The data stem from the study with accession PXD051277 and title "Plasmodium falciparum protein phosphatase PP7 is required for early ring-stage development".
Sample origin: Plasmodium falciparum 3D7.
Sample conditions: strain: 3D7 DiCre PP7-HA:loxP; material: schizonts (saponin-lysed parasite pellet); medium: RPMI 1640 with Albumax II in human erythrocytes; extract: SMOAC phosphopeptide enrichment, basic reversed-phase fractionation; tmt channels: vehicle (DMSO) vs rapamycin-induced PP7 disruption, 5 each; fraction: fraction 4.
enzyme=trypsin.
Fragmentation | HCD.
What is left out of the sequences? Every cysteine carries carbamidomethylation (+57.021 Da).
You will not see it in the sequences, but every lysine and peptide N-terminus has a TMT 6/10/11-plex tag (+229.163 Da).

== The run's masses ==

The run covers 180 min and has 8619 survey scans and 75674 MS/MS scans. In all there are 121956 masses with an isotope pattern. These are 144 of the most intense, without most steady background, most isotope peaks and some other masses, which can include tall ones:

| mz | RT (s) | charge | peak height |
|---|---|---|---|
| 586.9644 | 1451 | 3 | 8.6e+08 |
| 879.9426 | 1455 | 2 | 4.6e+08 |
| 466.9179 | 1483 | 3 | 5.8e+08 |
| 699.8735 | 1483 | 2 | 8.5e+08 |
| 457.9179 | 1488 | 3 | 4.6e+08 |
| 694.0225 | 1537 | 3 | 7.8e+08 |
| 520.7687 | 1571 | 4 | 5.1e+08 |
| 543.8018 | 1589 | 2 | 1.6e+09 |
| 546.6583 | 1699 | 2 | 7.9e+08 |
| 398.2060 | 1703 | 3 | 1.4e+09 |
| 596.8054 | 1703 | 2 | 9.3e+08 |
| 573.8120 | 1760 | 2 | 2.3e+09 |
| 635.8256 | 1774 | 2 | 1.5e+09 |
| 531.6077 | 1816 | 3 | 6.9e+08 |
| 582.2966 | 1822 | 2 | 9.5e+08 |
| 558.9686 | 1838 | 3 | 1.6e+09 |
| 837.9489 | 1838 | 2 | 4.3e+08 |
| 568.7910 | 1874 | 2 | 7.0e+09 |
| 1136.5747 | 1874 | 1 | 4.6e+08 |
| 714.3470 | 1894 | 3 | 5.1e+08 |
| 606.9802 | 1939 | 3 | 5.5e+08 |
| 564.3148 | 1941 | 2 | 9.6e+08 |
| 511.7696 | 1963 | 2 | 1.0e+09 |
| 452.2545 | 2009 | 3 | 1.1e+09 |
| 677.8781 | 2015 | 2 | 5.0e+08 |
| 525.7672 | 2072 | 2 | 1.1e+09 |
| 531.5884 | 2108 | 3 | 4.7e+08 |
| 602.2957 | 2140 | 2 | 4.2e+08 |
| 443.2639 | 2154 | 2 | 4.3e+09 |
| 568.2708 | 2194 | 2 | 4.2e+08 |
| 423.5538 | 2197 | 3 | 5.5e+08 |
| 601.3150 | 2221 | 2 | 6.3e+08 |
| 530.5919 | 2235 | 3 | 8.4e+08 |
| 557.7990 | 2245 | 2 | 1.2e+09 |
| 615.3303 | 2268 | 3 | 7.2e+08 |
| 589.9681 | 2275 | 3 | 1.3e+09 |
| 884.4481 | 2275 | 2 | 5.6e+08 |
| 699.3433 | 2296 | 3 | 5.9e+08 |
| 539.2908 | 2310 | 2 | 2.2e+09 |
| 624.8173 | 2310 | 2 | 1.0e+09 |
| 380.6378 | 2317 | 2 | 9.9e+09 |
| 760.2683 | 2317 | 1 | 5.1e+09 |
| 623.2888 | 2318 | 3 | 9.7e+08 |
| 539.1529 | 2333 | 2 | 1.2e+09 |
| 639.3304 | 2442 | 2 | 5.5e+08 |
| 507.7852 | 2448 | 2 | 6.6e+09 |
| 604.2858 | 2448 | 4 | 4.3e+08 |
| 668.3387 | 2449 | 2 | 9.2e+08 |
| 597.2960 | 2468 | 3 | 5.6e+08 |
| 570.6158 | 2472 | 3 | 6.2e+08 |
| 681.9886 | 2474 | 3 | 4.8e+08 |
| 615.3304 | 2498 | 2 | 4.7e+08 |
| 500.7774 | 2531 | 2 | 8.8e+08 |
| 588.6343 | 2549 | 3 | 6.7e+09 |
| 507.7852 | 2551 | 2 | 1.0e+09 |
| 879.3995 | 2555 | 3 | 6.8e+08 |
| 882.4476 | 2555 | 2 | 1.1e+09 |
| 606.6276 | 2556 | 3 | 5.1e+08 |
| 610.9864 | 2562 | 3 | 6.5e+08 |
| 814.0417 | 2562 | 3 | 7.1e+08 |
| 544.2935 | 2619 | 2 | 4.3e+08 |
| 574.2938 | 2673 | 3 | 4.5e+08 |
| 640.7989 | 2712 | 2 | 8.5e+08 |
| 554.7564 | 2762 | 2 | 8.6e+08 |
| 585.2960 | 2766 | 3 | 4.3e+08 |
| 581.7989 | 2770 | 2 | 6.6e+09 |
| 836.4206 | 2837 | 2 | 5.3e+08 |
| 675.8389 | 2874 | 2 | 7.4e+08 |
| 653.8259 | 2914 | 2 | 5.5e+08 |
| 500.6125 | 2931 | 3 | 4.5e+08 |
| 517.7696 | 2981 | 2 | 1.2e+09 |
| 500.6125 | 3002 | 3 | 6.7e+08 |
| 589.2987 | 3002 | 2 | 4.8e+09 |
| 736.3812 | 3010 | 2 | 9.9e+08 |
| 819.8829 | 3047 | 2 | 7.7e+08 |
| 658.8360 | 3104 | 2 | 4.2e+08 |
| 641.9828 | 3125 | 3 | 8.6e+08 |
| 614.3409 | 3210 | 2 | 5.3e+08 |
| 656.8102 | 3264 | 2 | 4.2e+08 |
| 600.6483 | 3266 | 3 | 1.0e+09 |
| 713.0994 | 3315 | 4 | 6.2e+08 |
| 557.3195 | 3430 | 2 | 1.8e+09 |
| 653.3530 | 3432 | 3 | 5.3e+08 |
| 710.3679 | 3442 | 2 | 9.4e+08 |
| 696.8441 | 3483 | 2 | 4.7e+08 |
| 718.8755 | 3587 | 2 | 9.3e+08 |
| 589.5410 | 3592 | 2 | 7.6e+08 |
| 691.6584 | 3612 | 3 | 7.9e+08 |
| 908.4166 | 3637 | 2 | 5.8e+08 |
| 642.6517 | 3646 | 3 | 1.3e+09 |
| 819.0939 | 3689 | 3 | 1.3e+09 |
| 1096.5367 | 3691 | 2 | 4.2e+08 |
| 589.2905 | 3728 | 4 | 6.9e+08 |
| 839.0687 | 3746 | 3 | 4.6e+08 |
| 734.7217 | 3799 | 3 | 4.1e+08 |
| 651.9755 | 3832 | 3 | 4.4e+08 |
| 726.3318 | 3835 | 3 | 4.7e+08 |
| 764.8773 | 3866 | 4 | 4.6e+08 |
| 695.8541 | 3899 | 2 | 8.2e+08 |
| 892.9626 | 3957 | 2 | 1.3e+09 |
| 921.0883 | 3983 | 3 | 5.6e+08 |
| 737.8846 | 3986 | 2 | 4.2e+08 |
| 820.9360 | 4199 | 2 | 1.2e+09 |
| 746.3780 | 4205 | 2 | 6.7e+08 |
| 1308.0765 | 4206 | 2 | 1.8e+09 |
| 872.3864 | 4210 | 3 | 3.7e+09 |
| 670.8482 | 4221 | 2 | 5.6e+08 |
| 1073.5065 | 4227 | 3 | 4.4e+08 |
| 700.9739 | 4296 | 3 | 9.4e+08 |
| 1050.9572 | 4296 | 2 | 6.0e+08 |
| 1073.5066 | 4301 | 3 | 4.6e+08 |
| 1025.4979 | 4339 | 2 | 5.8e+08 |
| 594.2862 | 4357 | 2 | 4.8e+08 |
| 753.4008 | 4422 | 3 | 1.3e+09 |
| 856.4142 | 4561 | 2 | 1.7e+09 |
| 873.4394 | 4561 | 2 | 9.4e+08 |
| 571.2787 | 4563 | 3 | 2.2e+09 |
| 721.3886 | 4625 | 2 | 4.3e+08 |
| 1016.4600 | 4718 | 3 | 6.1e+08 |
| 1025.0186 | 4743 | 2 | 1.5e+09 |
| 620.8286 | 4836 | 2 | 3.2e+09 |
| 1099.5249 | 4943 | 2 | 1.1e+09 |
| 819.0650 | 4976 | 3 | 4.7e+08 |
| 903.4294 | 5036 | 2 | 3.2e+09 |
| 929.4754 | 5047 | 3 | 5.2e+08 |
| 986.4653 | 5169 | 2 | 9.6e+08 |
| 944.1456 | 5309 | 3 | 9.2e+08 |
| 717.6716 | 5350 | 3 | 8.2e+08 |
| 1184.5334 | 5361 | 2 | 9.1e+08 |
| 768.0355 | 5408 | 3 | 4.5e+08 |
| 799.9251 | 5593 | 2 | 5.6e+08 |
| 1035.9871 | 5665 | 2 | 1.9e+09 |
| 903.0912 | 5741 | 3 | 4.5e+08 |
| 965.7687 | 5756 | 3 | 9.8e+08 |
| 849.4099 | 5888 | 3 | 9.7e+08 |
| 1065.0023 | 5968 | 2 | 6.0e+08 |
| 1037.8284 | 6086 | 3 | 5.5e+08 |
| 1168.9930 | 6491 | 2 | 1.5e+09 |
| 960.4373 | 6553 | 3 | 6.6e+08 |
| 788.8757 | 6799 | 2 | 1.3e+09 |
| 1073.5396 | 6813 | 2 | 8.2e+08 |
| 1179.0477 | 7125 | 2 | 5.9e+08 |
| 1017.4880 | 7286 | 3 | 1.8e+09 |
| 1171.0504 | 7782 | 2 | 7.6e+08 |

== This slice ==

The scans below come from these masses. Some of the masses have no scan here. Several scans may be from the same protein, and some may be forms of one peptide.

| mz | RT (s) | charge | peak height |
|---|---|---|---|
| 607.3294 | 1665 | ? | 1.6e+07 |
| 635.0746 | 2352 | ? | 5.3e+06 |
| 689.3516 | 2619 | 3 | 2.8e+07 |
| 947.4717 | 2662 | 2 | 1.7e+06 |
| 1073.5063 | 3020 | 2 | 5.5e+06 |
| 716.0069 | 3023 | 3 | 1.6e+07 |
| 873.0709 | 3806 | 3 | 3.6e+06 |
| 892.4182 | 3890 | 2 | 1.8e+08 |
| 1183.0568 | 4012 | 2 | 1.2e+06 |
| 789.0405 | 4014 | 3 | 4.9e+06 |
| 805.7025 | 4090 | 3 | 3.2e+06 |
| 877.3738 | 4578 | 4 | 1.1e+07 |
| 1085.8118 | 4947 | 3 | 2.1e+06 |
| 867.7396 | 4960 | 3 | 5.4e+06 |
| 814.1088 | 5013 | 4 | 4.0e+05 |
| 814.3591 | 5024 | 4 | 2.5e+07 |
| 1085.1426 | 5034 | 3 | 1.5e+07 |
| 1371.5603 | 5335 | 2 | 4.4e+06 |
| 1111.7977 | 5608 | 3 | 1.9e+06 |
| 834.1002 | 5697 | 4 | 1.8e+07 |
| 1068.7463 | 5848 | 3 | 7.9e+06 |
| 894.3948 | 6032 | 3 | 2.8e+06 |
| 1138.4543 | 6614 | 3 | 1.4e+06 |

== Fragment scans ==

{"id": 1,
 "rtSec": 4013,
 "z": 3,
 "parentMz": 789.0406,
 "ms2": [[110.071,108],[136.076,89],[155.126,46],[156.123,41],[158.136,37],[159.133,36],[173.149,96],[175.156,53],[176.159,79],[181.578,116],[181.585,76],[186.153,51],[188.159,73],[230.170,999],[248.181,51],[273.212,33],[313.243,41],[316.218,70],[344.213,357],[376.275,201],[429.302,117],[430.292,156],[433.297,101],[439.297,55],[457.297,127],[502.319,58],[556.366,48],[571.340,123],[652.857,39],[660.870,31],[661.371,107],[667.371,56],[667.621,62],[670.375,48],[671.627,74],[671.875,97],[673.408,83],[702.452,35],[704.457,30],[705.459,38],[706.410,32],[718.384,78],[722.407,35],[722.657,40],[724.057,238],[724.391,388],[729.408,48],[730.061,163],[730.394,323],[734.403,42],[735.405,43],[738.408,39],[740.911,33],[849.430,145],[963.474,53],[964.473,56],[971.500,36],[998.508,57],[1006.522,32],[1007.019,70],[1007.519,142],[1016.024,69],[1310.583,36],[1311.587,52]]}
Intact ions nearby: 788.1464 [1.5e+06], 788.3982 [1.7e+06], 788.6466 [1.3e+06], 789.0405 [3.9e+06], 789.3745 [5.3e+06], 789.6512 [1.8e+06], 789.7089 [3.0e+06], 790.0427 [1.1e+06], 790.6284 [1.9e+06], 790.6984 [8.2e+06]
Ranked matches:
1) NINYDNYS[+79.9663]DKS[+79.9663]GK | high, 90%
2) NINYDNY[+79.9663]SDKS[+79.9663]GK | very low, 5%
The site of the modification is ambiguous.
Source protein: Transcription elongation factor SPT6, putative (PF3D7_1406200, Q8IM32)
Peaks accounted for (first sequence): 230.170 -> whole tag, 344.213 -> b1, 376.275 -> y1, 430.292 -> y4-H3PO4(2+), 849.430 -> b5, 457.297 -> b2, 571.340 -> b3, 429.302 -> a2, 433.297 -> y2, 136.076 -> imm(Y), 316.218 -> a1, 502.319 -> y3-H3PO4, 964.473 -> b6 iso1, 963.474 -> b6, 1311.587 -> b9-H3PO4 iso1, 734.403 -> b4, 1310.583 -> b9-H3PO4, 706.410 -> a4

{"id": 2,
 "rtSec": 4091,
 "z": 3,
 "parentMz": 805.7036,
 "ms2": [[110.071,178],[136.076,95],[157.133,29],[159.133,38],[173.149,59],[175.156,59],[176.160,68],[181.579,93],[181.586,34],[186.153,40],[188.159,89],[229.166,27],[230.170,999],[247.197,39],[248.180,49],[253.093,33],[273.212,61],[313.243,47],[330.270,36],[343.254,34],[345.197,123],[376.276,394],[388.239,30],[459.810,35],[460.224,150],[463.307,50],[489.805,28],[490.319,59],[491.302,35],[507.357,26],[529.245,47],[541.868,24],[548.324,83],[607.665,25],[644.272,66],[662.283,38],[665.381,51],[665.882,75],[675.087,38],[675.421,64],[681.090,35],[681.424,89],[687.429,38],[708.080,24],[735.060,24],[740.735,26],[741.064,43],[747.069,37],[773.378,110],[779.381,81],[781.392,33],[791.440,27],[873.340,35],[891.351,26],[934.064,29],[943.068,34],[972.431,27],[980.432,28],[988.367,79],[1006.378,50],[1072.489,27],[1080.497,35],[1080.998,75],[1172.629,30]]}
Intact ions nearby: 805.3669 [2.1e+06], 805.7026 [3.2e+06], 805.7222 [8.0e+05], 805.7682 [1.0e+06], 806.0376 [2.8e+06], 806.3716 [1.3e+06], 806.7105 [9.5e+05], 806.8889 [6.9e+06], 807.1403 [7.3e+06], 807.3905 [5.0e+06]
Ranked matches:
1) DDSDNDDY[+79.9663]FNKGDK | moderate, 80%
2) DDS[+79.9663]DNDDYFNKGDK | very low, 15%
The site of the modification is ambiguous.
Source protein: Transcription elongation factor SPT6, putative (PF3D7_1406200, Q8IM32)
Peaks accounted for (first sequence): 230.170 -> whole tag, 376.276 -> y1, 460.224 -> b2, 345.197 -> b1, 136.076 -> imm(Y), 548.324 -> y3, 988.367 -> b7-H2O, 644.272 -> b4-H2O, 1006.378 -> b7, 529.245 -> b3-H2O, 662.283 -> b4, 873.340 -> b6-H2O, 491.302 -> y2, 891.351 -> b6

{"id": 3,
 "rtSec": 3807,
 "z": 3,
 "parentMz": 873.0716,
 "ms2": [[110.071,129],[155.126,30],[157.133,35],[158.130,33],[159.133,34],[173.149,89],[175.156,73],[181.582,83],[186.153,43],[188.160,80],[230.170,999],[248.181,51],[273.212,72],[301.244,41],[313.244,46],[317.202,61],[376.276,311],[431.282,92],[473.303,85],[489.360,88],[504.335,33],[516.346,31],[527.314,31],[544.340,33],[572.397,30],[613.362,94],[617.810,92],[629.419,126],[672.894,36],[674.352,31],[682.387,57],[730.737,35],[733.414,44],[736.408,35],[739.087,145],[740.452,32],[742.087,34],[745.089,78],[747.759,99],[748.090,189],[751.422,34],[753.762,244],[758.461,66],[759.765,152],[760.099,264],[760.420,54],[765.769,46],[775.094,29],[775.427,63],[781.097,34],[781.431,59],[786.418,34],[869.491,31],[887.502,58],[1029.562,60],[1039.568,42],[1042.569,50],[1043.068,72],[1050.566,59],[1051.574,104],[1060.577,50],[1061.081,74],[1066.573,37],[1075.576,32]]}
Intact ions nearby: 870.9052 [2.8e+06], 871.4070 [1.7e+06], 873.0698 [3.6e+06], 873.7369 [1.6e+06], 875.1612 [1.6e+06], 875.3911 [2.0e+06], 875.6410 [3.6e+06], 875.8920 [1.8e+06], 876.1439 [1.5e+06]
Ranked matches:
1) SRAS[+79.9663]S[+79.9663]TS[+79.9663]KYEEGM[+15.9949]LK | very low, 20%
2) SRAS[+79.9663]S[+79.9663]T[+79.9663]SKYEEGM[+15.9949]LK | very low, 10%
3) SRAS[+79.9663]ST[+79.9663]S[+79.9663]KYEEGM[+15.9949]LK | very low, 10%
4) SRAS[+79.9663]S[+79.9663]TSKY[+79.9663]EEGM[+15.9949]LK | very low, 10%
The site of the modification is ambiguous.
Source protein: Transcription elongation factor SPT6, putative (PF3D7_1406200, Q8IM32), if the peptide is right
Peaks accounted for (first sequence): 230.170 -> whole tag, 376.276 -> y1, 629.419 -> y4-CH4SO, 613.362 -> b4-H3PO4, 489.360 -> y2, 473.303 -> b2, 758.461 -> y5-CH4SO, 317.202 -> b1, 1050.566 -> y7-CH4SO, 887.502 -> y6-CH4SO, 544.340 -> b3, 527.314 -> b3-NH3, 516.346 -> a3, 572.397 -> y3-CH4SO

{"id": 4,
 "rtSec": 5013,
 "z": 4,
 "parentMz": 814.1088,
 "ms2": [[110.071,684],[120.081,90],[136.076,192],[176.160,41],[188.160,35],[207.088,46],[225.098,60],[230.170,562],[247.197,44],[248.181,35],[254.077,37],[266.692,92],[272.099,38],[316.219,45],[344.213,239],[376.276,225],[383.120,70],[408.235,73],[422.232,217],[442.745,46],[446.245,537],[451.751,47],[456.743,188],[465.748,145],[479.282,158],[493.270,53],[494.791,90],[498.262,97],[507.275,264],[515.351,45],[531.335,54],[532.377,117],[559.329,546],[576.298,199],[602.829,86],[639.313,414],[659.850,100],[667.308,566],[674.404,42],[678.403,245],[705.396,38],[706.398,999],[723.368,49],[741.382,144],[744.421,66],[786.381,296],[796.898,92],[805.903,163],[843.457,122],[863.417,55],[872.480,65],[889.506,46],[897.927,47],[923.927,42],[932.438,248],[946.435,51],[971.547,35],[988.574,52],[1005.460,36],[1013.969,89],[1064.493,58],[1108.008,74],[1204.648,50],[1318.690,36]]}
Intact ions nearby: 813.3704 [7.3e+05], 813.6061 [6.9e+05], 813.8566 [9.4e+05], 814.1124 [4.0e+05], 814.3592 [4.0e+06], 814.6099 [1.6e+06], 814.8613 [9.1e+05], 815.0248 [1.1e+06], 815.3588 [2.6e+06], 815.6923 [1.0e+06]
Ranked matches:
1) TDLFHST[+79.9663]YSS[+79.9663]DEYNSEVQNDRK | very low, 30%
2) TDLFHS[+79.9663]TYSS[+79.9663]DEYNSEVQNDRK | very low, 30%
3) TDLFHSTYS[+79.9663]S[+79.9663]DEYNSEVQNDRK | very low, 10%
4) TDLFHSTY[+79.9663]SS[+79.9663]DEYNSEVQNDRK | very low, 5%
The site of the modification is ambiguous.
Source protein: Transcription elongation factor SPT6, putative (PF3D7_1406200, Q8IM32), if the peptide is right
Peaks accounted for (first sequence): 706.398 -> b4, 110.071 -> imm(H), 230.170 -> whole tag, 559.329 -> b3, 446.245 -> b2, 678.403 -> a4, 376.276 -> y1, 422.232 -> b5(2+), 136.076 -> imm(Y), 456.743 -> b6-H2O(2+), 805.903 -> y11(2+), 465.748 -> b6(2+), 741.382 -> y10(2+), 843.457 -> b5, 532.377 -> y2, 659.850 -> y9(2+), 796.898 -> y11-H2O(2+), 266.692 -> y2(2+), 120.081 -> imm(F), 494.791 -> y6(2+), 602.829 -> y8(2+), 744.421 -> y4-NH3, 872.480 -> y5-NH3, 225.098 -> int HS, 863.417 -> y12(2+), 531.335 -> a3, 988.574 -> y6, 1204.648 -> y8, 897.927 -> y13-H3PO4(2+), 207.088 -> int HS-H2O, 889.506 -> y5, 515.351 -> y2-NH3, 1318.690 -> y9, 971.547 -> y6-NH3

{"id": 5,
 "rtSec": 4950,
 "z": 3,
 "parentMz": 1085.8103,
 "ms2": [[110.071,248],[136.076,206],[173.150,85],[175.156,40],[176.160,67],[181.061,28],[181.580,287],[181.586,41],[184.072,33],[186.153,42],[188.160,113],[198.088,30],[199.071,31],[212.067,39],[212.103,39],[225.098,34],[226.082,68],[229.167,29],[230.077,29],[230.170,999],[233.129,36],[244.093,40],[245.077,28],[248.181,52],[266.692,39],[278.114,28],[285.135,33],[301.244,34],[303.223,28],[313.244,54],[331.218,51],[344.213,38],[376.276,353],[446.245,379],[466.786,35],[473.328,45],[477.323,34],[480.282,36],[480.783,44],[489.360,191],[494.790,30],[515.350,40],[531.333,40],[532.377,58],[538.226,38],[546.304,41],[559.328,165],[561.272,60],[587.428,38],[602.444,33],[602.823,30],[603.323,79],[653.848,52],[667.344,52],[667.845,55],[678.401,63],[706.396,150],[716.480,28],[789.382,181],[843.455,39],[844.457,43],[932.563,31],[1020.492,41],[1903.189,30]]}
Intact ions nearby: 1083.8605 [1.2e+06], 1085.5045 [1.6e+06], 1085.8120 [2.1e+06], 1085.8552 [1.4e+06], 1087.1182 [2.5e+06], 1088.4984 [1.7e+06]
Ranked matches:
1) TDLFHS[+79.9663]TYSSDEY[+79.9663]NSEVQNDRK as its M+2 isotope | very low, 10%
2) TDLFHS[+79.9663]TYSS[+79.9663]DEYNSEVQNDRK as its M+2 isotope | very low, 10%
3) TDLFHS[+79.9663]TYS[+79.9663]SDEYNSEVQNDRK as its M+2 isotope | very low, 10%
4) TDLFHS[+79.9663]TY[+79.9663]SSDEYNSEVQNDRK as its M+2 isotope | very low, 5%
The site of the modification is ambiguous.
Source protein: Transcription elongation factor SPT6, putative (PF3D7_1406200, Q8IM32), if the peptide is right
Peaks accounted for (first sequence): 230.170 -> whole tag, 446.245 -> b2, 376.276 -> y1, 110.071 -> imm(H), 136.076 -> imm(Y), 559.328 -> b3, 706.396 -> b4, 603.323 -> y8(2+) iso1, 678.401 -> a4, 532.377 -> y2, 331.218 -> b1, 844.457 -> b5 iso1, 515.350 -> y2-NH3, 531.333 -> a3, 843.455 -> b5, 266.692 -> y2(2+), 494.790 -> y6(2+), 602.823 -> y8(2+), 303.223 -> a1

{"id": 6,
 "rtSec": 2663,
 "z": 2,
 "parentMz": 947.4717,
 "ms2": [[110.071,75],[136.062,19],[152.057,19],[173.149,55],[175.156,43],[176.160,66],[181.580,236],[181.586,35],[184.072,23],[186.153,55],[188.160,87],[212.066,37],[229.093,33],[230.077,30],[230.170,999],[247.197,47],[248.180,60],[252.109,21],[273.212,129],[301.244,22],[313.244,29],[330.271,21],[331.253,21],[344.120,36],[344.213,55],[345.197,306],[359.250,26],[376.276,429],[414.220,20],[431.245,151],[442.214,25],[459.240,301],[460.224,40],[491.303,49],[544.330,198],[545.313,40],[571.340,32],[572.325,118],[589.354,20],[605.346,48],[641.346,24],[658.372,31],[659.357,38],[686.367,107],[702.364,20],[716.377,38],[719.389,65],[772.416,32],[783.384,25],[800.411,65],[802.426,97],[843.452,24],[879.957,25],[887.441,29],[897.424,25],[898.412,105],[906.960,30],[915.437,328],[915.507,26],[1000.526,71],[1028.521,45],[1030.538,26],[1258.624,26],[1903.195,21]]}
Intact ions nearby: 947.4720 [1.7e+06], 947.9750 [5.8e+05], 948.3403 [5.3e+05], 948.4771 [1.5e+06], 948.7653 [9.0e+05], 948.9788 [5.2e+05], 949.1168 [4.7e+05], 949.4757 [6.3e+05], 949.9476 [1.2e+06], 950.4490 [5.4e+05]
Ranked matches:
1) DNINNDIM[+15.9949]NNDK | very high, 99%
Source protein: Transcription elongation factor SPT6, putative (PF3D7_1406200, Q8IM32)
Peaks accounted for: 230.170 -> whole tag, 376.276 -> y1, 915.437 -> b6, 345.197 -> b1, 459.240 -> b2, 544.330 -> a3, 431.245 -> a2, 572.325 -> b3, 686.367 -> b4, 898.412 -> b6-NH3, 802.426 -> y5-CH4SO, 1000.526 -> a7, 719.389 -> y4, 800.411 -> b5, 491.303 -> y2, 605.346 -> y3, 1028.521 -> b7, 344.120 -> int NND, 229.093 -> int NN, 772.416 -> a5, 658.372 -> a4, 230.077 -> int ND, 887.441 -> a6, 359.250 -> y1-NH3, 1030.538 -> y7-CH4SO, 1258.624 -> y9-CH4SO, 915.507 -> y6-CH4SO, 783.384 -> b5-NH3, 897.424 -> b6-H2O, 442.214 -> b2-NH3, 702.364 -> y4-NH3

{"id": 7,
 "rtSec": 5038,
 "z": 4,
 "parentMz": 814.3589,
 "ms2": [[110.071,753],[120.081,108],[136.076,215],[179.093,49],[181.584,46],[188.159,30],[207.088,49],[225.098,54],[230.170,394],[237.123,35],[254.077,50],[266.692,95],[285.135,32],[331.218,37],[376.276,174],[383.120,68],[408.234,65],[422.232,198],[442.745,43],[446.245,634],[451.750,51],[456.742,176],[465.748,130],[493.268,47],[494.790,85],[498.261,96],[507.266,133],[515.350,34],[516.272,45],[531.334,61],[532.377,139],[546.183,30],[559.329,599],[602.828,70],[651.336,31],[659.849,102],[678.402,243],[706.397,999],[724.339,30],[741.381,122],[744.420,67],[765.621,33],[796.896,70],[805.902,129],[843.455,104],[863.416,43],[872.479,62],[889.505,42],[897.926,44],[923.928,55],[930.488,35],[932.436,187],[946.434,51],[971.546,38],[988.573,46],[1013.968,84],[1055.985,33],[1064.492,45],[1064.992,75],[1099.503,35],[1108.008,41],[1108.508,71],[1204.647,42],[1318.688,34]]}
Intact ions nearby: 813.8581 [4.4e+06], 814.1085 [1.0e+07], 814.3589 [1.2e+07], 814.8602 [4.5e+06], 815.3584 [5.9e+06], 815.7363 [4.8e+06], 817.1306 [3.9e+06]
Ranked matches:
1) TDLFHST[+79.9663]YSS[+79.9663]DEYNSEVQNDRK as its M+1 isotope | low, 40%
2) TDLFHSTYS[+79.9663]S[+79.9663]DEYNSEVQNDRK as its M+1 isotope | very low, 30%
3) TDLFHSTY[+79.9663]SS[+79.9663]DEYNSEVQNDRK as its M+1 isotope | very low, 10%
4) TDLFHST[+79.9663]YS[+79.9663]SDEYNSEVQNDRK as its M+1 isotope | very low, 5%
The site of the modification is ambiguous.
Source protein: Transcription elongation factor SPT6, putative (PF3D7_1406200, Q8IM32)
Peaks accounted for (first sequence): 706.397 -> b4, 110.071 -> imm(H), 446.245 -> b2, 559.329 -> b3, 230.170 -> whole tag, 678.402 -> a4, 136.076 -> imm(Y), 422.232 -> b5(2+), 456.742 -> b6-H2O(2+), 376.276 -> y1, 532.377 -> y2, 507.266 -> b7-H3PO4(2+), 465.748 -> b6(2+), 805.902 -> y11(2+), 741.381 -> y10(2+), 120.081 -> imm(F), 843.455 -> b5, 659.849 -> y9(2+), 266.692 -> y2(2+), 494.790 -> y6(2+), 796.896 -> y11-H2O(2+), 602.828 -> y8(2+), 744.420 -> y4-NH3, 872.479 -> y5-NH3, 531.334 -> a3, 225.098 -> int HS, 207.088 -> int HS-H2O, 988.573 -> y6, 897.926 -> y13-H3PO4(2+), 863.416 -> y12(2+), 1204.647 -> y8, 889.505 -> y5, 971.546 -> y6-NH3, 331.218 -> b1, 930.488 -> b6, 515.350 -> y2-NH3, 1318.688 -> y9, 285.135 -> int FH, 651.336 -> y9-NH3(2+)

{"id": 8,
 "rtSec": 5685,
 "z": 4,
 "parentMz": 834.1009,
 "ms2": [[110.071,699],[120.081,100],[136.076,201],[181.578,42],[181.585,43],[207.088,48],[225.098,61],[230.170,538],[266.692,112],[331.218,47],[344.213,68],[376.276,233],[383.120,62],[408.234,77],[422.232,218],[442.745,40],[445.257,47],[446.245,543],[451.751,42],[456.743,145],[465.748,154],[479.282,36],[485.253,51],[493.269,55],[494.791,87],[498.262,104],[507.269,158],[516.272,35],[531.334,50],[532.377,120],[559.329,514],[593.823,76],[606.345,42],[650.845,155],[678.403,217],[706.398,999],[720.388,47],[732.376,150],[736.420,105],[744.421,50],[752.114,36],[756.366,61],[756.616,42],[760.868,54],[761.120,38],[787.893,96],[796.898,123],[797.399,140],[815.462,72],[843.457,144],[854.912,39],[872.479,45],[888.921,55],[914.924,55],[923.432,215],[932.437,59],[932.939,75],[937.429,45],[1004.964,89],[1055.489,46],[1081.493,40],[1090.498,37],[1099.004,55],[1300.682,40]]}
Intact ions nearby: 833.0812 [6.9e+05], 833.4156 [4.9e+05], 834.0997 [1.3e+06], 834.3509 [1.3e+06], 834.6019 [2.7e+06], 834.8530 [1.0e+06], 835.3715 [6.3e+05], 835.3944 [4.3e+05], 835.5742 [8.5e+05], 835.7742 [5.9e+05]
Ranked matches:
1) TDLFHST[+79.9663]YSS[+79.9663]DEYNS[+79.9663]EVQNDRK | very low, 15%
2) TDLFHST[+79.9663]YS[+79.9663]SDEYNS[+79.9663]EVQNDRK | very low, 15%
3) TDLFHS[+79.9663]TYS[+79.9663]SDEYNS[+79.9663]EVQNDRK | very low, 15%
4) TDLFHS[+79.9663]TYSS[+79.9663]DEYNS[+79.9663]EVQNDRK | very low, 15%
The site of the modification is ambiguous.
Source protein: Transcription elongation factor SPT6, putative (PF3D7_1406200, Q8IM32), if the peptide is right
Peaks accounted for (first sequence): 706.398 -> b4, 110.071 -> imm(H), 446.245 -> b2, 230.170 -> whole tag, 559.329 -> b3, 376.276 -> y1, 422.232 -> b5(2+), 678.403 -> a4, 136.076 -> imm(Y), 507.269 -> b7-H3PO4(2+), 650.845 -> y9-H3PO4(2+), 465.748 -> b6(2+), 732.376 -> y10-H3PO4(2+), 456.743 -> b6-H2O(2+), 843.457 -> b5, 797.399 -> y11-H3PO4(2+) iso1, 796.898 -> y11-H3PO4(2+), 532.377 -> y2, 266.692 -> y2(2+), 120.081 -> imm(F), 494.791 -> y6(2+), 593.823 -> y8-H3PO4(2+), 815.462 -> a5, 225.098 -> int HS, 485.253 -> int LFHS, 744.421 -> y4-NH3, 531.334 -> a3, 207.088 -> int HS-H2O, 445.257 -> y5(2+), 331.218 -> b1, 872.479 -> y5-NH3, 1300.682 -> y9-H3PO4

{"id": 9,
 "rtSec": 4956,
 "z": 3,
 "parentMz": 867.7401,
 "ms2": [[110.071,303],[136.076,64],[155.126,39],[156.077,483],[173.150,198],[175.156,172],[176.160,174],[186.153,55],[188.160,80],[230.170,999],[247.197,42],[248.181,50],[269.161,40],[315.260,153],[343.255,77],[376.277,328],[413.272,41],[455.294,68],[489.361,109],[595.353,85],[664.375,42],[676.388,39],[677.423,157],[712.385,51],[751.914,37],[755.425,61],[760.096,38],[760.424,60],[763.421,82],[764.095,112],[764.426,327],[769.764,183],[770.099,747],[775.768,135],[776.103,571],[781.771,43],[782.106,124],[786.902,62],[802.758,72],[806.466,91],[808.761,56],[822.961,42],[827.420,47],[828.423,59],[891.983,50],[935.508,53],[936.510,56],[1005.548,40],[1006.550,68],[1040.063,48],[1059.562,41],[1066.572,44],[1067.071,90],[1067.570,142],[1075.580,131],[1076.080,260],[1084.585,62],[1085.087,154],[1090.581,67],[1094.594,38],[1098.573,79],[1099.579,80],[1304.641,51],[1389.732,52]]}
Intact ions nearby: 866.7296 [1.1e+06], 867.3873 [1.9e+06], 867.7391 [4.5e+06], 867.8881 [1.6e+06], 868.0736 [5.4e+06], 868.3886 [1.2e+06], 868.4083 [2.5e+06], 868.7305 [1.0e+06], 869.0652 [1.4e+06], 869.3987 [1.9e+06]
Ranked matches:
1) S[+79.9663]RAS[+79.9663]STS[+79.9663]KYEEGMLK | very low, 15%
2) S[+79.9663]RASS[+79.9663]TS[+79.9663]KYEEGMLK | very low, 10%
3) S[+79.9663]RAS[+79.9663]S[+79.9663]TSKYEEGMLK | very low, 10%
4) S[+79.9663]RASST[+79.9663]S[+79.9663]KYEEGMLK | very low, 10%
The site of the modification is ambiguous.
Source protein: Transcription elongation factor SPT6, putative (PF3D7_1406200, Q8IM32), if the peptide is right
Peaks accounted for (first sequence): 230.170 -> whole tag, 376.277 -> y1, 677.423 -> y4, 489.361 -> y2, 806.466 -> y5, 1099.579 -> y7 iso1, 1098.573 -> y7, 455.294 -> b2-H3PO4, 136.076 -> imm(Y), 936.510 -> y6 iso1, 935.508 -> y6

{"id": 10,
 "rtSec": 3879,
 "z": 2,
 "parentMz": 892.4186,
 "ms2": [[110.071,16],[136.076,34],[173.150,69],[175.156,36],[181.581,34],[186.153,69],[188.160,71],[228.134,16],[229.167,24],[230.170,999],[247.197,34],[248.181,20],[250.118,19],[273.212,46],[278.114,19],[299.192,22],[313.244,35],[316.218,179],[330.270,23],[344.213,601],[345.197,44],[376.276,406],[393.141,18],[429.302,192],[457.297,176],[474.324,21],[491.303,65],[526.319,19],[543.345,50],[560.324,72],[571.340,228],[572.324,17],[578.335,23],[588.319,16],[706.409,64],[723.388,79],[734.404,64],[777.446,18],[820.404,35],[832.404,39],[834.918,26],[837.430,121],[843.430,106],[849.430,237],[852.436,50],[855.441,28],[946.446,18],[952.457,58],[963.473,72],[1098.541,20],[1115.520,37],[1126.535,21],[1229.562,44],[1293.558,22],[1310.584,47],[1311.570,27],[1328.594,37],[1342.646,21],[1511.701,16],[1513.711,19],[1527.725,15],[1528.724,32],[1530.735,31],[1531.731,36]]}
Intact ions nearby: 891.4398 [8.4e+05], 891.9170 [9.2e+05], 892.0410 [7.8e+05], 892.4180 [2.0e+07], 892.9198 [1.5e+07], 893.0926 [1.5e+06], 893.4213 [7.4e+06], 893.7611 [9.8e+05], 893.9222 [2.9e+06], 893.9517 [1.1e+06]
Compared with scan 1, this peptide measures about 581.28 Da lighter. Recurring here: that scan's b1, b2, b3, b4, b5, b6 and y1.
Ranked matches:
1) NINYDNYS[+79.9663]DK | very high, 99%
Source protein: Transcription elongation factor SPT6, putative (PF3D7_1406200, Q8IM32)
Peaks accounted for: 230.170 -> whole tag, 344.213 -> b1, 376.276 -> y1, 849.430 -> b5, 571.340 -> b3, 429.302 -> a2, 316.218 -> a1, 457.297 -> b2, 837.430 -> y5-H3PO4, 843.430 -> parent-H3PO4(2+), 723.388 -> y4-H3PO4, 560.324 -> y3-H3PO4, 963.473 -> b6, 491.303 -> y2, 706.409 -> a4, 734.404 -> b4, 952.457 -> y6-H3PO4, 543.345 -> a3, 1310.584 -> b9-H3PO4, 1229.562 -> y8-H3PO4, 832.404 -> b5-NH3, 1115.520 -> y7-H3PO4, 136.076 -> imm(Y), 1342.646 -> y9-H3PO4, 1126.535 -> b7, 1098.541 -> a7, 278.114 -> int NY, 250.118 -> int NY-CO, 393.141 -> int NYD, 946.446 -> b6-NH3, 228.134 -> int IN

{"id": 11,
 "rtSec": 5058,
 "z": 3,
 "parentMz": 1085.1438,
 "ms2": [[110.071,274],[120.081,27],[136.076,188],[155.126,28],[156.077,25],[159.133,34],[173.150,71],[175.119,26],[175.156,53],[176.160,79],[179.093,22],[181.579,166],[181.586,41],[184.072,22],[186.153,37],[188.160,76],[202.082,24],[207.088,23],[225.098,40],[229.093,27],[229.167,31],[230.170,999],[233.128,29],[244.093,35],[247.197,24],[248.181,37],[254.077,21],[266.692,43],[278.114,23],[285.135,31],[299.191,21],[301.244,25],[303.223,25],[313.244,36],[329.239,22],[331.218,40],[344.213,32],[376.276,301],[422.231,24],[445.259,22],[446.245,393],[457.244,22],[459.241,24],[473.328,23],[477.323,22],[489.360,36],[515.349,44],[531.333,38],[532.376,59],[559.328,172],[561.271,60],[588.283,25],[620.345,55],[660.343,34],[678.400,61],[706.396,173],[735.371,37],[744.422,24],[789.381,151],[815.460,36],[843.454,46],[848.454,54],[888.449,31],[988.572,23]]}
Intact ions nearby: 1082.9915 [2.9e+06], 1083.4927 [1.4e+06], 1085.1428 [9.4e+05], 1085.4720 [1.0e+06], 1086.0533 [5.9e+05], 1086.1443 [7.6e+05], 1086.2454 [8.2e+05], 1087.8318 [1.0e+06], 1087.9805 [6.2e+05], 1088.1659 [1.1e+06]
Ranked matches:
1) TDLFHS[+79.9663]TYSSDEY[+79.9663]NSEVQNDRK | very low, 10%
2) TDLFHSTY[+79.9663]SSDEY[+79.9663]NSEVQNDRK | very low, 5%
3) TDLFHS[+79.9663]TYSSDEYNS[+79.9663]EVQNDRK | very low, 5%
4) TDLFHS[+79.9663]TYSS[+79.9663]DEYNSEVQNDRK | very low, 5%
The site of the modification is ambiguous.
Source protein: Transcription elongation factor SPT6, putative (PF3D7_1406200, Q8IM32), if the peptide is right
Peaks accounted for (first sequence): 230.170 -> whole tag, 446.245 -> b2, 376.276 -> y1, 110.071 -> imm(H), 136.076 -> imm(Y), 706.396 -> b4, 559.328 -> b3, 678.400 -> a4, 532.376 -> y2, 843.454 -> b5, 515.349 -> y2-NH3, 266.692 -> y2(2+), 331.218 -> b1, 531.333 -> a3, 815.460 -> a5, 285.135 -> int FH, 120.081 -> imm(F), 303.223 -> a1, 202.082 -> int NS, 422.231 -> b5(2+), 744.422 -> y4-NH3, 988.572 -> y6, 184.072 -> int NS-H2O, 445.259 -> y5(2+)

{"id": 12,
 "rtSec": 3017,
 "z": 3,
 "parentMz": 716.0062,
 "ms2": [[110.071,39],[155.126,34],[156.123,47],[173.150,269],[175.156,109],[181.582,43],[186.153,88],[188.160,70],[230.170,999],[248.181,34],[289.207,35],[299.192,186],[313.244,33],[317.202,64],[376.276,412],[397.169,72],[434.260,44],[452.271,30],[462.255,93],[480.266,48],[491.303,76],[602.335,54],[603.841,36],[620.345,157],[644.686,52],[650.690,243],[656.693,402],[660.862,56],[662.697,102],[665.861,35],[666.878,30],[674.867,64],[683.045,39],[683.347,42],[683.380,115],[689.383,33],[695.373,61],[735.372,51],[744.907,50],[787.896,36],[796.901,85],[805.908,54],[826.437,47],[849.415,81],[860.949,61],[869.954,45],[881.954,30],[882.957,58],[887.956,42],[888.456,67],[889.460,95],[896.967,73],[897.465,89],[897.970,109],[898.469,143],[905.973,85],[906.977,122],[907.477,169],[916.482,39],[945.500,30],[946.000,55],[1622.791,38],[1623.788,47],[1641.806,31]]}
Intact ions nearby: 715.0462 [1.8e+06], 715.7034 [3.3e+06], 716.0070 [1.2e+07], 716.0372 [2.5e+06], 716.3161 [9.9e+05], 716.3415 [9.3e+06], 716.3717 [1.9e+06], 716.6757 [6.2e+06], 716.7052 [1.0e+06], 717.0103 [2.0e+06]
Ranked matches:
1) S[+79.9663]YVS[+79.9663]NKNDEDK | very high, 99%
Source protein: Transcription elongation factor SPT6, putative (PF3D7_1406200, Q8IM32)
Peaks accounted for: 230.170 -> whole tag, 376.276 -> y1, 620.345 -> y3, 462.255 -> b2-H3PO4, 849.415 -> y5, 491.303 -> y2, 397.169 -> b1, 695.373 -> y8-H3PO4(2+), 660.862 -> y7(2+), 602.335 -> y3-H2O, 735.372 -> y4, 744.907 -> y9-H3PO4(2+), 826.437 -> y10-H3PO4(2+), 683.347 -> parent-H3PO4(3+), 603.841 -> y6(2+)

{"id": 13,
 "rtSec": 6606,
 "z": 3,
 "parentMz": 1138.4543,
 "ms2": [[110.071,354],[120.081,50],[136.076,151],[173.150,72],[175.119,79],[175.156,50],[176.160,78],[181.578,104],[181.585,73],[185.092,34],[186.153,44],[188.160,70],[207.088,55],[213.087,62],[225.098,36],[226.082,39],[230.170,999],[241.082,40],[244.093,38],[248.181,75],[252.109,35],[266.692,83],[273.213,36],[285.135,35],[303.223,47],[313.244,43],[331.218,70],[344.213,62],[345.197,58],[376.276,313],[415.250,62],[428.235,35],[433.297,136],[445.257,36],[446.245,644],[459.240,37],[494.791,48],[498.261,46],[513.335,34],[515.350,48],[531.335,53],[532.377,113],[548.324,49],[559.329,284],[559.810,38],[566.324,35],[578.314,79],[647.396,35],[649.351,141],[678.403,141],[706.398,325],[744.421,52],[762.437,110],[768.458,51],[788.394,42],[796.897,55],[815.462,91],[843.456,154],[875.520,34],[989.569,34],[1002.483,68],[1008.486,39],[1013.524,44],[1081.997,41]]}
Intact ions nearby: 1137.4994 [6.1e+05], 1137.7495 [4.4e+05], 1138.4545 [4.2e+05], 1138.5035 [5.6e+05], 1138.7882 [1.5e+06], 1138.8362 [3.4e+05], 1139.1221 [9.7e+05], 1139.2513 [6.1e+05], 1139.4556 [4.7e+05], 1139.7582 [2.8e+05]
Ranked matches:
1) TDLFHS[+79.9663]TYS[+79.9663]S[+79.9663]DEYNS[+79.9663]EVQNDRK | very low, 15%
2) TDLFHST[+79.9663]YS[+79.9663]S[+79.9663]DEYNS[+79.9663]EVQNDRK | very low, 10%
3) TDLFHS[+79.9663]TY[+79.9663]S[+79.9663]SDEYNS[+79.9663]EVQNDRK | very low, 10%
4) TDLFHSTY[+79.9663]S[+79.9663]S[+79.9663]DEYNS[+79.9663]EVQNDRK | very low, 10%
The site of the modification is ambiguous.
Source protein: Transcription elongation factor SPT6, putative (PF3D7_1406200, Q8IM32), if the peptide is right
Peaks accounted for (first sequence): 230.170 -> whole tag, 446.245 -> b2, 110.071 -> imm(H), 706.398 -> b4, 376.276 -> y1, 559.329 -> b3, 843.456 -> b5, 136.076 -> imm(Y), 678.403 -> a4, 532.377 -> y2, 815.462 -> a5, 266.692 -> y2(2+), 331.218 -> b1, 796.897 -> y11-H3PO4(2+), 531.335 -> a3, 744.421 -> y4-NH3, 120.081 -> imm(F), 494.791 -> y6(2+), 515.350 -> y2-NH3, 303.223 -> a1, 1013.524 -> b7-H3PO4, 445.257 -> y5(2+), 428.235 -> b2-H2O, 285.135 -> int FH

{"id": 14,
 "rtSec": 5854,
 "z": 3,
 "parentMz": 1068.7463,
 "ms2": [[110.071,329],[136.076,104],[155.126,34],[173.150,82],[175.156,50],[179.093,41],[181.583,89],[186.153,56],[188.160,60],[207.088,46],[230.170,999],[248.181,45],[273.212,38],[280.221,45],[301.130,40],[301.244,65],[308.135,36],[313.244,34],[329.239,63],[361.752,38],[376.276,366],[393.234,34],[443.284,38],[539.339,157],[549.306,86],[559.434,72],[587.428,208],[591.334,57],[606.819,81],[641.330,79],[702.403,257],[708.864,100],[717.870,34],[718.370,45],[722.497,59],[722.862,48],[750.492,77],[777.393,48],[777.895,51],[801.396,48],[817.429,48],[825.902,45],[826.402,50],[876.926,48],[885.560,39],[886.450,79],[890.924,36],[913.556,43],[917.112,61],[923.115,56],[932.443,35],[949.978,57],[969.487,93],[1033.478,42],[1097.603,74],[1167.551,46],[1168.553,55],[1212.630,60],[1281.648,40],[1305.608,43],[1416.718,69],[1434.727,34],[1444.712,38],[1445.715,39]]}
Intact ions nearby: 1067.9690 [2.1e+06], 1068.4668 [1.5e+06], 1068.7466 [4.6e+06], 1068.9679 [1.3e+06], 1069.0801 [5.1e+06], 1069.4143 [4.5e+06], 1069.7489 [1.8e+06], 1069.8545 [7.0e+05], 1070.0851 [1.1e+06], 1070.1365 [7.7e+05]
Ranked matches:
1) KYYS[+79.9663]DDS[+79.9663]YHS[+79.9663]EM[+15.9949]S[+79.9663]DYYK | low, 40%
2) KYYS[+79.9663]DDSY[+79.9663]HS[+79.9663]EM[+15.9949]S[+79.9663]DYYK | very low, 30%
3) KYYS[+79.9663]DDS[+79.9663]Y[+79.9663]HSEM[+15.9949]S[+79.9663]DYYK | very low, 25%
The site of the modification is ambiguous.
Source protein: Transcription elongation factor SPT6, putative (PF3D7_1406200, Q8IM32)
Peaks accounted for (first sequence): 230.170 -> whole tag, 376.276 -> y1, 110.071 -> imm(H), 702.403 -> y3, 587.428 -> b1, 539.339 -> y2, 136.076 -> imm(Y), 549.306 -> b5-H3PO4(2+), 606.819 -> b6-H3PO4(2+), 886.450 -> y5-H3PO4, 750.492 -> b2, 1097.603 -> b5-H3PO4, 559.434 -> a1, 1212.630 -> b6-H3PO4, 722.497 -> a2, 817.429 -> y4, 913.556 -> b3, 1033.478 -> y6-H3PO4, 885.560 -> a3

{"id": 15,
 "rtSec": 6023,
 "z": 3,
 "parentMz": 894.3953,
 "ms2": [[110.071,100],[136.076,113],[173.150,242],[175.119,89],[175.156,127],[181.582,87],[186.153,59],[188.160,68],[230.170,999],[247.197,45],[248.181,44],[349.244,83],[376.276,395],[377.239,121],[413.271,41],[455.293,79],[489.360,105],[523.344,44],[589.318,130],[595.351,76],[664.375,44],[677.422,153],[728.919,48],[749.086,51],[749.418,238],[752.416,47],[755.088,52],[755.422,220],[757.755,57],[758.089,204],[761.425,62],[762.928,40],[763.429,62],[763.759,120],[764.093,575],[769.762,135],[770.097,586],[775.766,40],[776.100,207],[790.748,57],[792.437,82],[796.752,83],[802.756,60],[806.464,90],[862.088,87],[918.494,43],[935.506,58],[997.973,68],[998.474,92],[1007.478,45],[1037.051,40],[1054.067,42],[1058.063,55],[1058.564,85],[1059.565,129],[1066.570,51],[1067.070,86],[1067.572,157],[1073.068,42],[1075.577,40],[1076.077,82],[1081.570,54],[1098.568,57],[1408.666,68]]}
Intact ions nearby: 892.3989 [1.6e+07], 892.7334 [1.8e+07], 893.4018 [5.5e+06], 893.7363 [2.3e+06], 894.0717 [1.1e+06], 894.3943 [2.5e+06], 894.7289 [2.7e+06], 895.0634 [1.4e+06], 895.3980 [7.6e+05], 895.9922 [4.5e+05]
Ranked matches:
1) S[+79.9663]RASS[+79.9663]T[+79.9663]S[+79.9663]KYEEGMLK | very low, 30%
2) S[+79.9663]RAS[+79.9663]ST[+79.9663]S[+79.9663]KYEEGMLK | very low, 25%
3) S[+79.9663]RAS[+79.9663]S[+79.9663]TS[+79.9663]KYEEGMLK | very low, 15%
4) SRAS[+79.9663]S[+79.9663]T[+79.9663]S[+79.9663]KYEEGMLK | very low, 15%
The site of the modification is ambiguous.
Source protein: Transcription elongation factor SPT6, putative (PF3D7_1406200, Q8IM32)
Peaks accounted for (first sequence): 230.170 -> whole tag, 376.276 -> y1, 677.422 -> y4, 136.076 -> imm(Y), 489.360 -> y2, 806.464 -> y5, 455.293 -> b2-H3PO4, 763.429 -> y9-H3PO4(2+) iso1, 935.506 -> y6, 1098.568 -> y7, 762.928 -> y9-H3PO4(2+)

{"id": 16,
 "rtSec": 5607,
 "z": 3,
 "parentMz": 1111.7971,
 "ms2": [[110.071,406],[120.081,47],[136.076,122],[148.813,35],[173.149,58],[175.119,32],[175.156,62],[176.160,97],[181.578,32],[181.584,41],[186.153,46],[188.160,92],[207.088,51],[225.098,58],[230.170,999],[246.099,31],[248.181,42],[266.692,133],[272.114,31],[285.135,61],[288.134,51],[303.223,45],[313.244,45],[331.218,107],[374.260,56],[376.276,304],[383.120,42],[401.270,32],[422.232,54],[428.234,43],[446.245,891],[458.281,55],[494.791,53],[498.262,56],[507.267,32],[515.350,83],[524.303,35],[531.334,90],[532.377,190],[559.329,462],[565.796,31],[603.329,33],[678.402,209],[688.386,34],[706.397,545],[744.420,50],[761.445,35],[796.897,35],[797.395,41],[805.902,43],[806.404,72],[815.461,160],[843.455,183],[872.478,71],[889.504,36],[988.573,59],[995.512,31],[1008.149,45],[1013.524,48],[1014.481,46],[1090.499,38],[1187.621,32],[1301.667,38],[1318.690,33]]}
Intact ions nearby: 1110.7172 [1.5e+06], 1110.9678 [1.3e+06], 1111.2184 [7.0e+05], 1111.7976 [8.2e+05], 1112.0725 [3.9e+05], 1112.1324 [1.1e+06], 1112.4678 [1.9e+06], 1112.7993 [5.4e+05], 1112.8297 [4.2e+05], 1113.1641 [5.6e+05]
Ranked matches:
1) TDLFHS[+79.9663]TYS[+79.9663]S[+79.9663]DEYNSEVQNDRK | very low, 25%
2) TDLFHST[+79.9663]YS[+79.9663]S[+79.9663]DEYNSEVQNDRK | very low, 20%
3) TDLFHS[+79.9663]TY[+79.9663]S[+79.9663]SDEYNSEVQNDRK | very low, 10%
4) TDLFHS[+79.9663]TY[+79.9663]SS[+79.9663]DEYNSEVQNDRK | very low, 10%
The site of the modification is ambiguous.
Source protein: Transcription elongation factor SPT6, putative (PF3D7_1406200, Q8IM32), if the peptide is right
Peaks accounted for (first sequence): 230.170 -> whole tag, 446.245 -> b2, 706.397 -> b4, 559.329 -> b3, 110.071 -> imm(H), 376.276 -> y1, 678.402 -> a4, 532.377 -> y2, 843.455 -> b5, 815.461 -> a5, 266.692 -> y2(2+), 136.076 -> imm(Y), 331.218 -> b1, 531.334 -> a3, 515.350 -> y2-NH3, 806.404 -> y11(2+) iso1, 872.478 -> y5-NH3, 285.135 -> int FH, 988.573 -> y6, 422.232 -> b5(2+), 494.791 -> y6(2+), 744.420 -> y4-NH3, 1013.524 -> b7-H3PO4, 120.081 -> imm(F), 303.223 -> a1, 428.234 -> b2-H2O, 805.902 -> y11(2+), 797.395 -> y11-NH3(2+), 1301.667 -> y9-NH3, 889.504 -> y5, 761.445 -> y4, 796.897 -> y11-H2O(2+), 688.386 -> b4-H2O, 1318.690 -> y9, 1187.621 -> y8-NH3, 507.267 -> b7-H3PO4(2+)

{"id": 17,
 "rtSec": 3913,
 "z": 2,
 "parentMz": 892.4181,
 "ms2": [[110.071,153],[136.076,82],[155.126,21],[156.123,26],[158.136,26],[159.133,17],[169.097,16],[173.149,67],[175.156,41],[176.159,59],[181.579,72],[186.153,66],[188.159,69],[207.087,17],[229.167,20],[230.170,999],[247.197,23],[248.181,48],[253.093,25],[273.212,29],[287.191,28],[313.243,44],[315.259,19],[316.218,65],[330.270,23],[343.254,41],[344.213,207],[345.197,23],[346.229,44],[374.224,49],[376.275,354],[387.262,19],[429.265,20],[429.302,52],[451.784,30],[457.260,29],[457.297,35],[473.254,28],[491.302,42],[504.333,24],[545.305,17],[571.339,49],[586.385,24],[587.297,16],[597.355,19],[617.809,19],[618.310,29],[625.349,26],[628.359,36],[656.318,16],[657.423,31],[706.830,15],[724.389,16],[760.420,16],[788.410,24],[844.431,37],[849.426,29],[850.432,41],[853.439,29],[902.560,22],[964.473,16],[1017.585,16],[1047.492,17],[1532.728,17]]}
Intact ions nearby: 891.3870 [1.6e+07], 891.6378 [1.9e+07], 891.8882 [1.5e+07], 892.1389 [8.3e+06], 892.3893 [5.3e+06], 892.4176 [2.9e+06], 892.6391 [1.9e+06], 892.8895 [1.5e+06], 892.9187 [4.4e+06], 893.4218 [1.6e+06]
The same precursor as scan 10. Shared peaks include scan 10's b1, b2, b3, b5, y1 and y2.
Ranked matches:
1) NINYDNYS[+79.9663]DK | low, 50%
2) NINYDNY[+79.9663]SDK | low, 40%
3) NINY[+79.9663]DNYSDK | very low, 5%
The site of the modification is ambiguous.
Source protein: Transcription elongation factor SPT6, putative (PF3D7_1406200, Q8IM32)
Peaks accounted for (first sequence): 230.170 -> whole tag, 376.275 -> y1, 344.213 -> b1, 136.076 -> imm(Y), 316.218 -> a1, 429.302 -> a2, 571.339 -> b3, 491.302 -> y2, 457.297 -> b2, 849.426 -> b5

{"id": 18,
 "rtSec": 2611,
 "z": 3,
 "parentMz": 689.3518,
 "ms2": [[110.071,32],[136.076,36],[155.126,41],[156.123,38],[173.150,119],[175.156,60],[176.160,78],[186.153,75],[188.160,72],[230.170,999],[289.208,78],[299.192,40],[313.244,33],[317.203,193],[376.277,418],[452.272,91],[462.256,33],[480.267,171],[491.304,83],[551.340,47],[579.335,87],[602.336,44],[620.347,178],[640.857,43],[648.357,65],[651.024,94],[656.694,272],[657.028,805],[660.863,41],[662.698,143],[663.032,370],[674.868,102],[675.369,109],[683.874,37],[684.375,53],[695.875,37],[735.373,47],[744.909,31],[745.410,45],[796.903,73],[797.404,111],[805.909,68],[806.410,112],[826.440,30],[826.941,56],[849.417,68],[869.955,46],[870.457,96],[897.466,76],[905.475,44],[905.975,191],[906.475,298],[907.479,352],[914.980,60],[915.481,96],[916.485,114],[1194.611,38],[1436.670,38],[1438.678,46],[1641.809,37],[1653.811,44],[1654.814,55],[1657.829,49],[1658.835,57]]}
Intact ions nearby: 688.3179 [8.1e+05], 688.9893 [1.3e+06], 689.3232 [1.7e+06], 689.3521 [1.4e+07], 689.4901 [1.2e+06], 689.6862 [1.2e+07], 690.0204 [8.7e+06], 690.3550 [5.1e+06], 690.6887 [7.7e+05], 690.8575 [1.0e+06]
Against scan 12, this peptide measures about 79.96 Da lighter. The peaks in common include that scan's y1, y2, y3, y4, y5 and y7(2+). Moved by the same mass: scan 12's b1 to 317.203.
Ranked matches:
1) SYVS[+79.9663]NKNDEDK | very high, 99%
Source protein: Transcription elongation factor SPT6, putative (PF3D7_1406200, Q8IM32)
Peaks accounted for: 230.170 -> whole tag, 376.277 -> y1, 656.694 -> parent-H3PO4(3+), 317.203 -> b1, 620.347 -> y3, 480.267 -> b2, 797.404 -> b10-H3PO4(2+) iso1, 675.369 -> b8-H3PO4(2+) iso1, 674.868 -> b8-H3PO4(2+), 452.272 -> a2, 579.335 -> b3, 491.304 -> y2, 289.208 -> a1, 796.903 -> b10-H3PO4(2+), 849.417 -> y5, 648.357 -> b4-H3PO4, 826.941 -> y10-H3PO4(2+) iso1, 551.340 -> a3, 735.373 -> y4, 745.410 -> y9-H3PO4(2+) iso1, 602.336 -> y3-H2O, 660.863 -> y7(2+), 136.076 -> imm(Y), 462.256 -> b2-H2O, 744.909 -> y9-H3PO4(2+), 826.440 -> y10-H3PO4(2+)

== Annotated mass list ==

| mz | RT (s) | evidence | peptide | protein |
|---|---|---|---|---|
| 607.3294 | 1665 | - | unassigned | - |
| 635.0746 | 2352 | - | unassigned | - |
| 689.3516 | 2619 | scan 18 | SYVS[+79.9663]NKNDEDK | Transcription elongation factor SPT6, putative (Q8IM32) |
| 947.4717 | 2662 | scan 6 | DNINNDIM[+15.9949]NNDK | Transcription elongation factor SPT6, putative (Q8IM32) |
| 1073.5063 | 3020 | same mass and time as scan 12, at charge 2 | S[+79.9663]YVS[+79.9663]NKNDEDK | Transcription elongation factor SPT6, putative (Q8IM32) |
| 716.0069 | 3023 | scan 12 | S[+79.9663]YVS[+79.9663]NKNDEDK | Transcription elongation factor SPT6, putative (Q8IM32) |
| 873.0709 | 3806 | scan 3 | SRAS[+79.9663]S[+79.9663]TS[+79.9663]KYEEGM[+15.9949]LK (only a guess) | Transcription elongation factor SPT6, putative (Q8IM32), if the peptide is right |
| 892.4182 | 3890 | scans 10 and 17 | NINYDNYS[+79.9663]DK | Transcription elongation factor SPT6, putative (Q8IM32) |
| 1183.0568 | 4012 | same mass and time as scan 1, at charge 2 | NINYDNYS[+79.9663]DKS[+79.9663]GK (site uncertain) | Transcription elongation factor SPT6, putative (Q8IM32) |
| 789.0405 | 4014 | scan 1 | NINYDNYS[+79.9663]DKS[+79.9663]GK (site uncertain) | Transcription elongation factor SPT6, putative (Q8IM32) |
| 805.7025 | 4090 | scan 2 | DDSDNDDY[+79.9663]FNKGDK (site uncertain) | Transcription elongation factor SPT6, putative (Q8IM32) |
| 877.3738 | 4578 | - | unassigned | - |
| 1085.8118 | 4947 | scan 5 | TDLFHS[+79.9663]TYSSDEY[+79.9663]NSEVQNDRK as its M+2 isotope (only a guess) | Transcription elongation factor SPT6, putative (Q8IM32), if the peptide is right |
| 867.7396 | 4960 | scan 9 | S[+79.9663]RAS[+79.9663]STS[+79.9663]KYEEGMLK (only a guess) | Transcription elongation factor SPT6, putative (Q8IM32), if the peptide is right |
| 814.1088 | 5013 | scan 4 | TDLFHST[+79.9663]YSS[+79.9663]DEYNSEVQNDRK (only a guess) | Transcription elongation factor SPT6, putative (Q8IM32), if the peptide is right |
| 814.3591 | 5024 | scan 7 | TDLFHST[+79.9663]YSS[+79.9663]DEYNSEVQNDRK as its M+1 isotope (site uncertain) | Transcription elongation factor SPT6, putative (Q8IM32) |
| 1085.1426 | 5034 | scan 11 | TDLFHS[+79.9663]TYSSDEY[+79.9663]NSEVQNDRK (only a guess) | Transcription elongation factor SPT6, putative (Q8IM32), if the peptide is right |
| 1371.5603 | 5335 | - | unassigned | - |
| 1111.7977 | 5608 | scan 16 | TDLFHS[+79.9663]TYS[+79.9663]S[+79.9663]DEYNSEVQNDRK (only a guess) | Transcription elongation factor SPT6, putative (Q8IM32), if the peptide is right |
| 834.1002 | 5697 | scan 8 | TDLFHST[+79.9663]YSS[+79.9663]DEYNS[+79.9663]EVQNDRK (only a guess) | Transcription elongation factor SPT6, putative (Q8IM32), if the peptide is right |
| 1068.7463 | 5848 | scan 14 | KYYS[+79.9663]DDS[+79.9663]YHS[+79.9663]EM[+15.9949]S[+79.9663]DYYK (site uncertain) | Transcription elongation factor SPT6, putative (Q8IM32) |
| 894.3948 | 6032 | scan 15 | S[+79.9663]RASS[+79.9663]T[+79.9663]S[+79.9663]KYEEGMLK (site uncertain) | Transcription elongation factor SPT6, putative (Q8IM32) |
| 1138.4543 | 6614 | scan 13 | TDLFHS[+79.9663]TYS[+79.9663]S[+79.9663]DEYNS[+79.9663]EVQNDRK (only a guess) | Transcription elongation factor SPT6, putative (Q8IM32), if the peptide is right |

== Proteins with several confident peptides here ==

- Scans 1, 2, 6, 7, 10, 12, 14, 15, 17 and 18: 8 peptides of Transcription elongation factor SPT6, putative (PF3D7_1406200, Q8IM32). These scans cover residues 1151-1164, 1619-1633, 1644-1660, 1720-1731, 1762-1783 and 1807-1830 of its 2820 residues. Scans 3, 4, 5, 8, 9, 11, 13 and 16 may belong here too.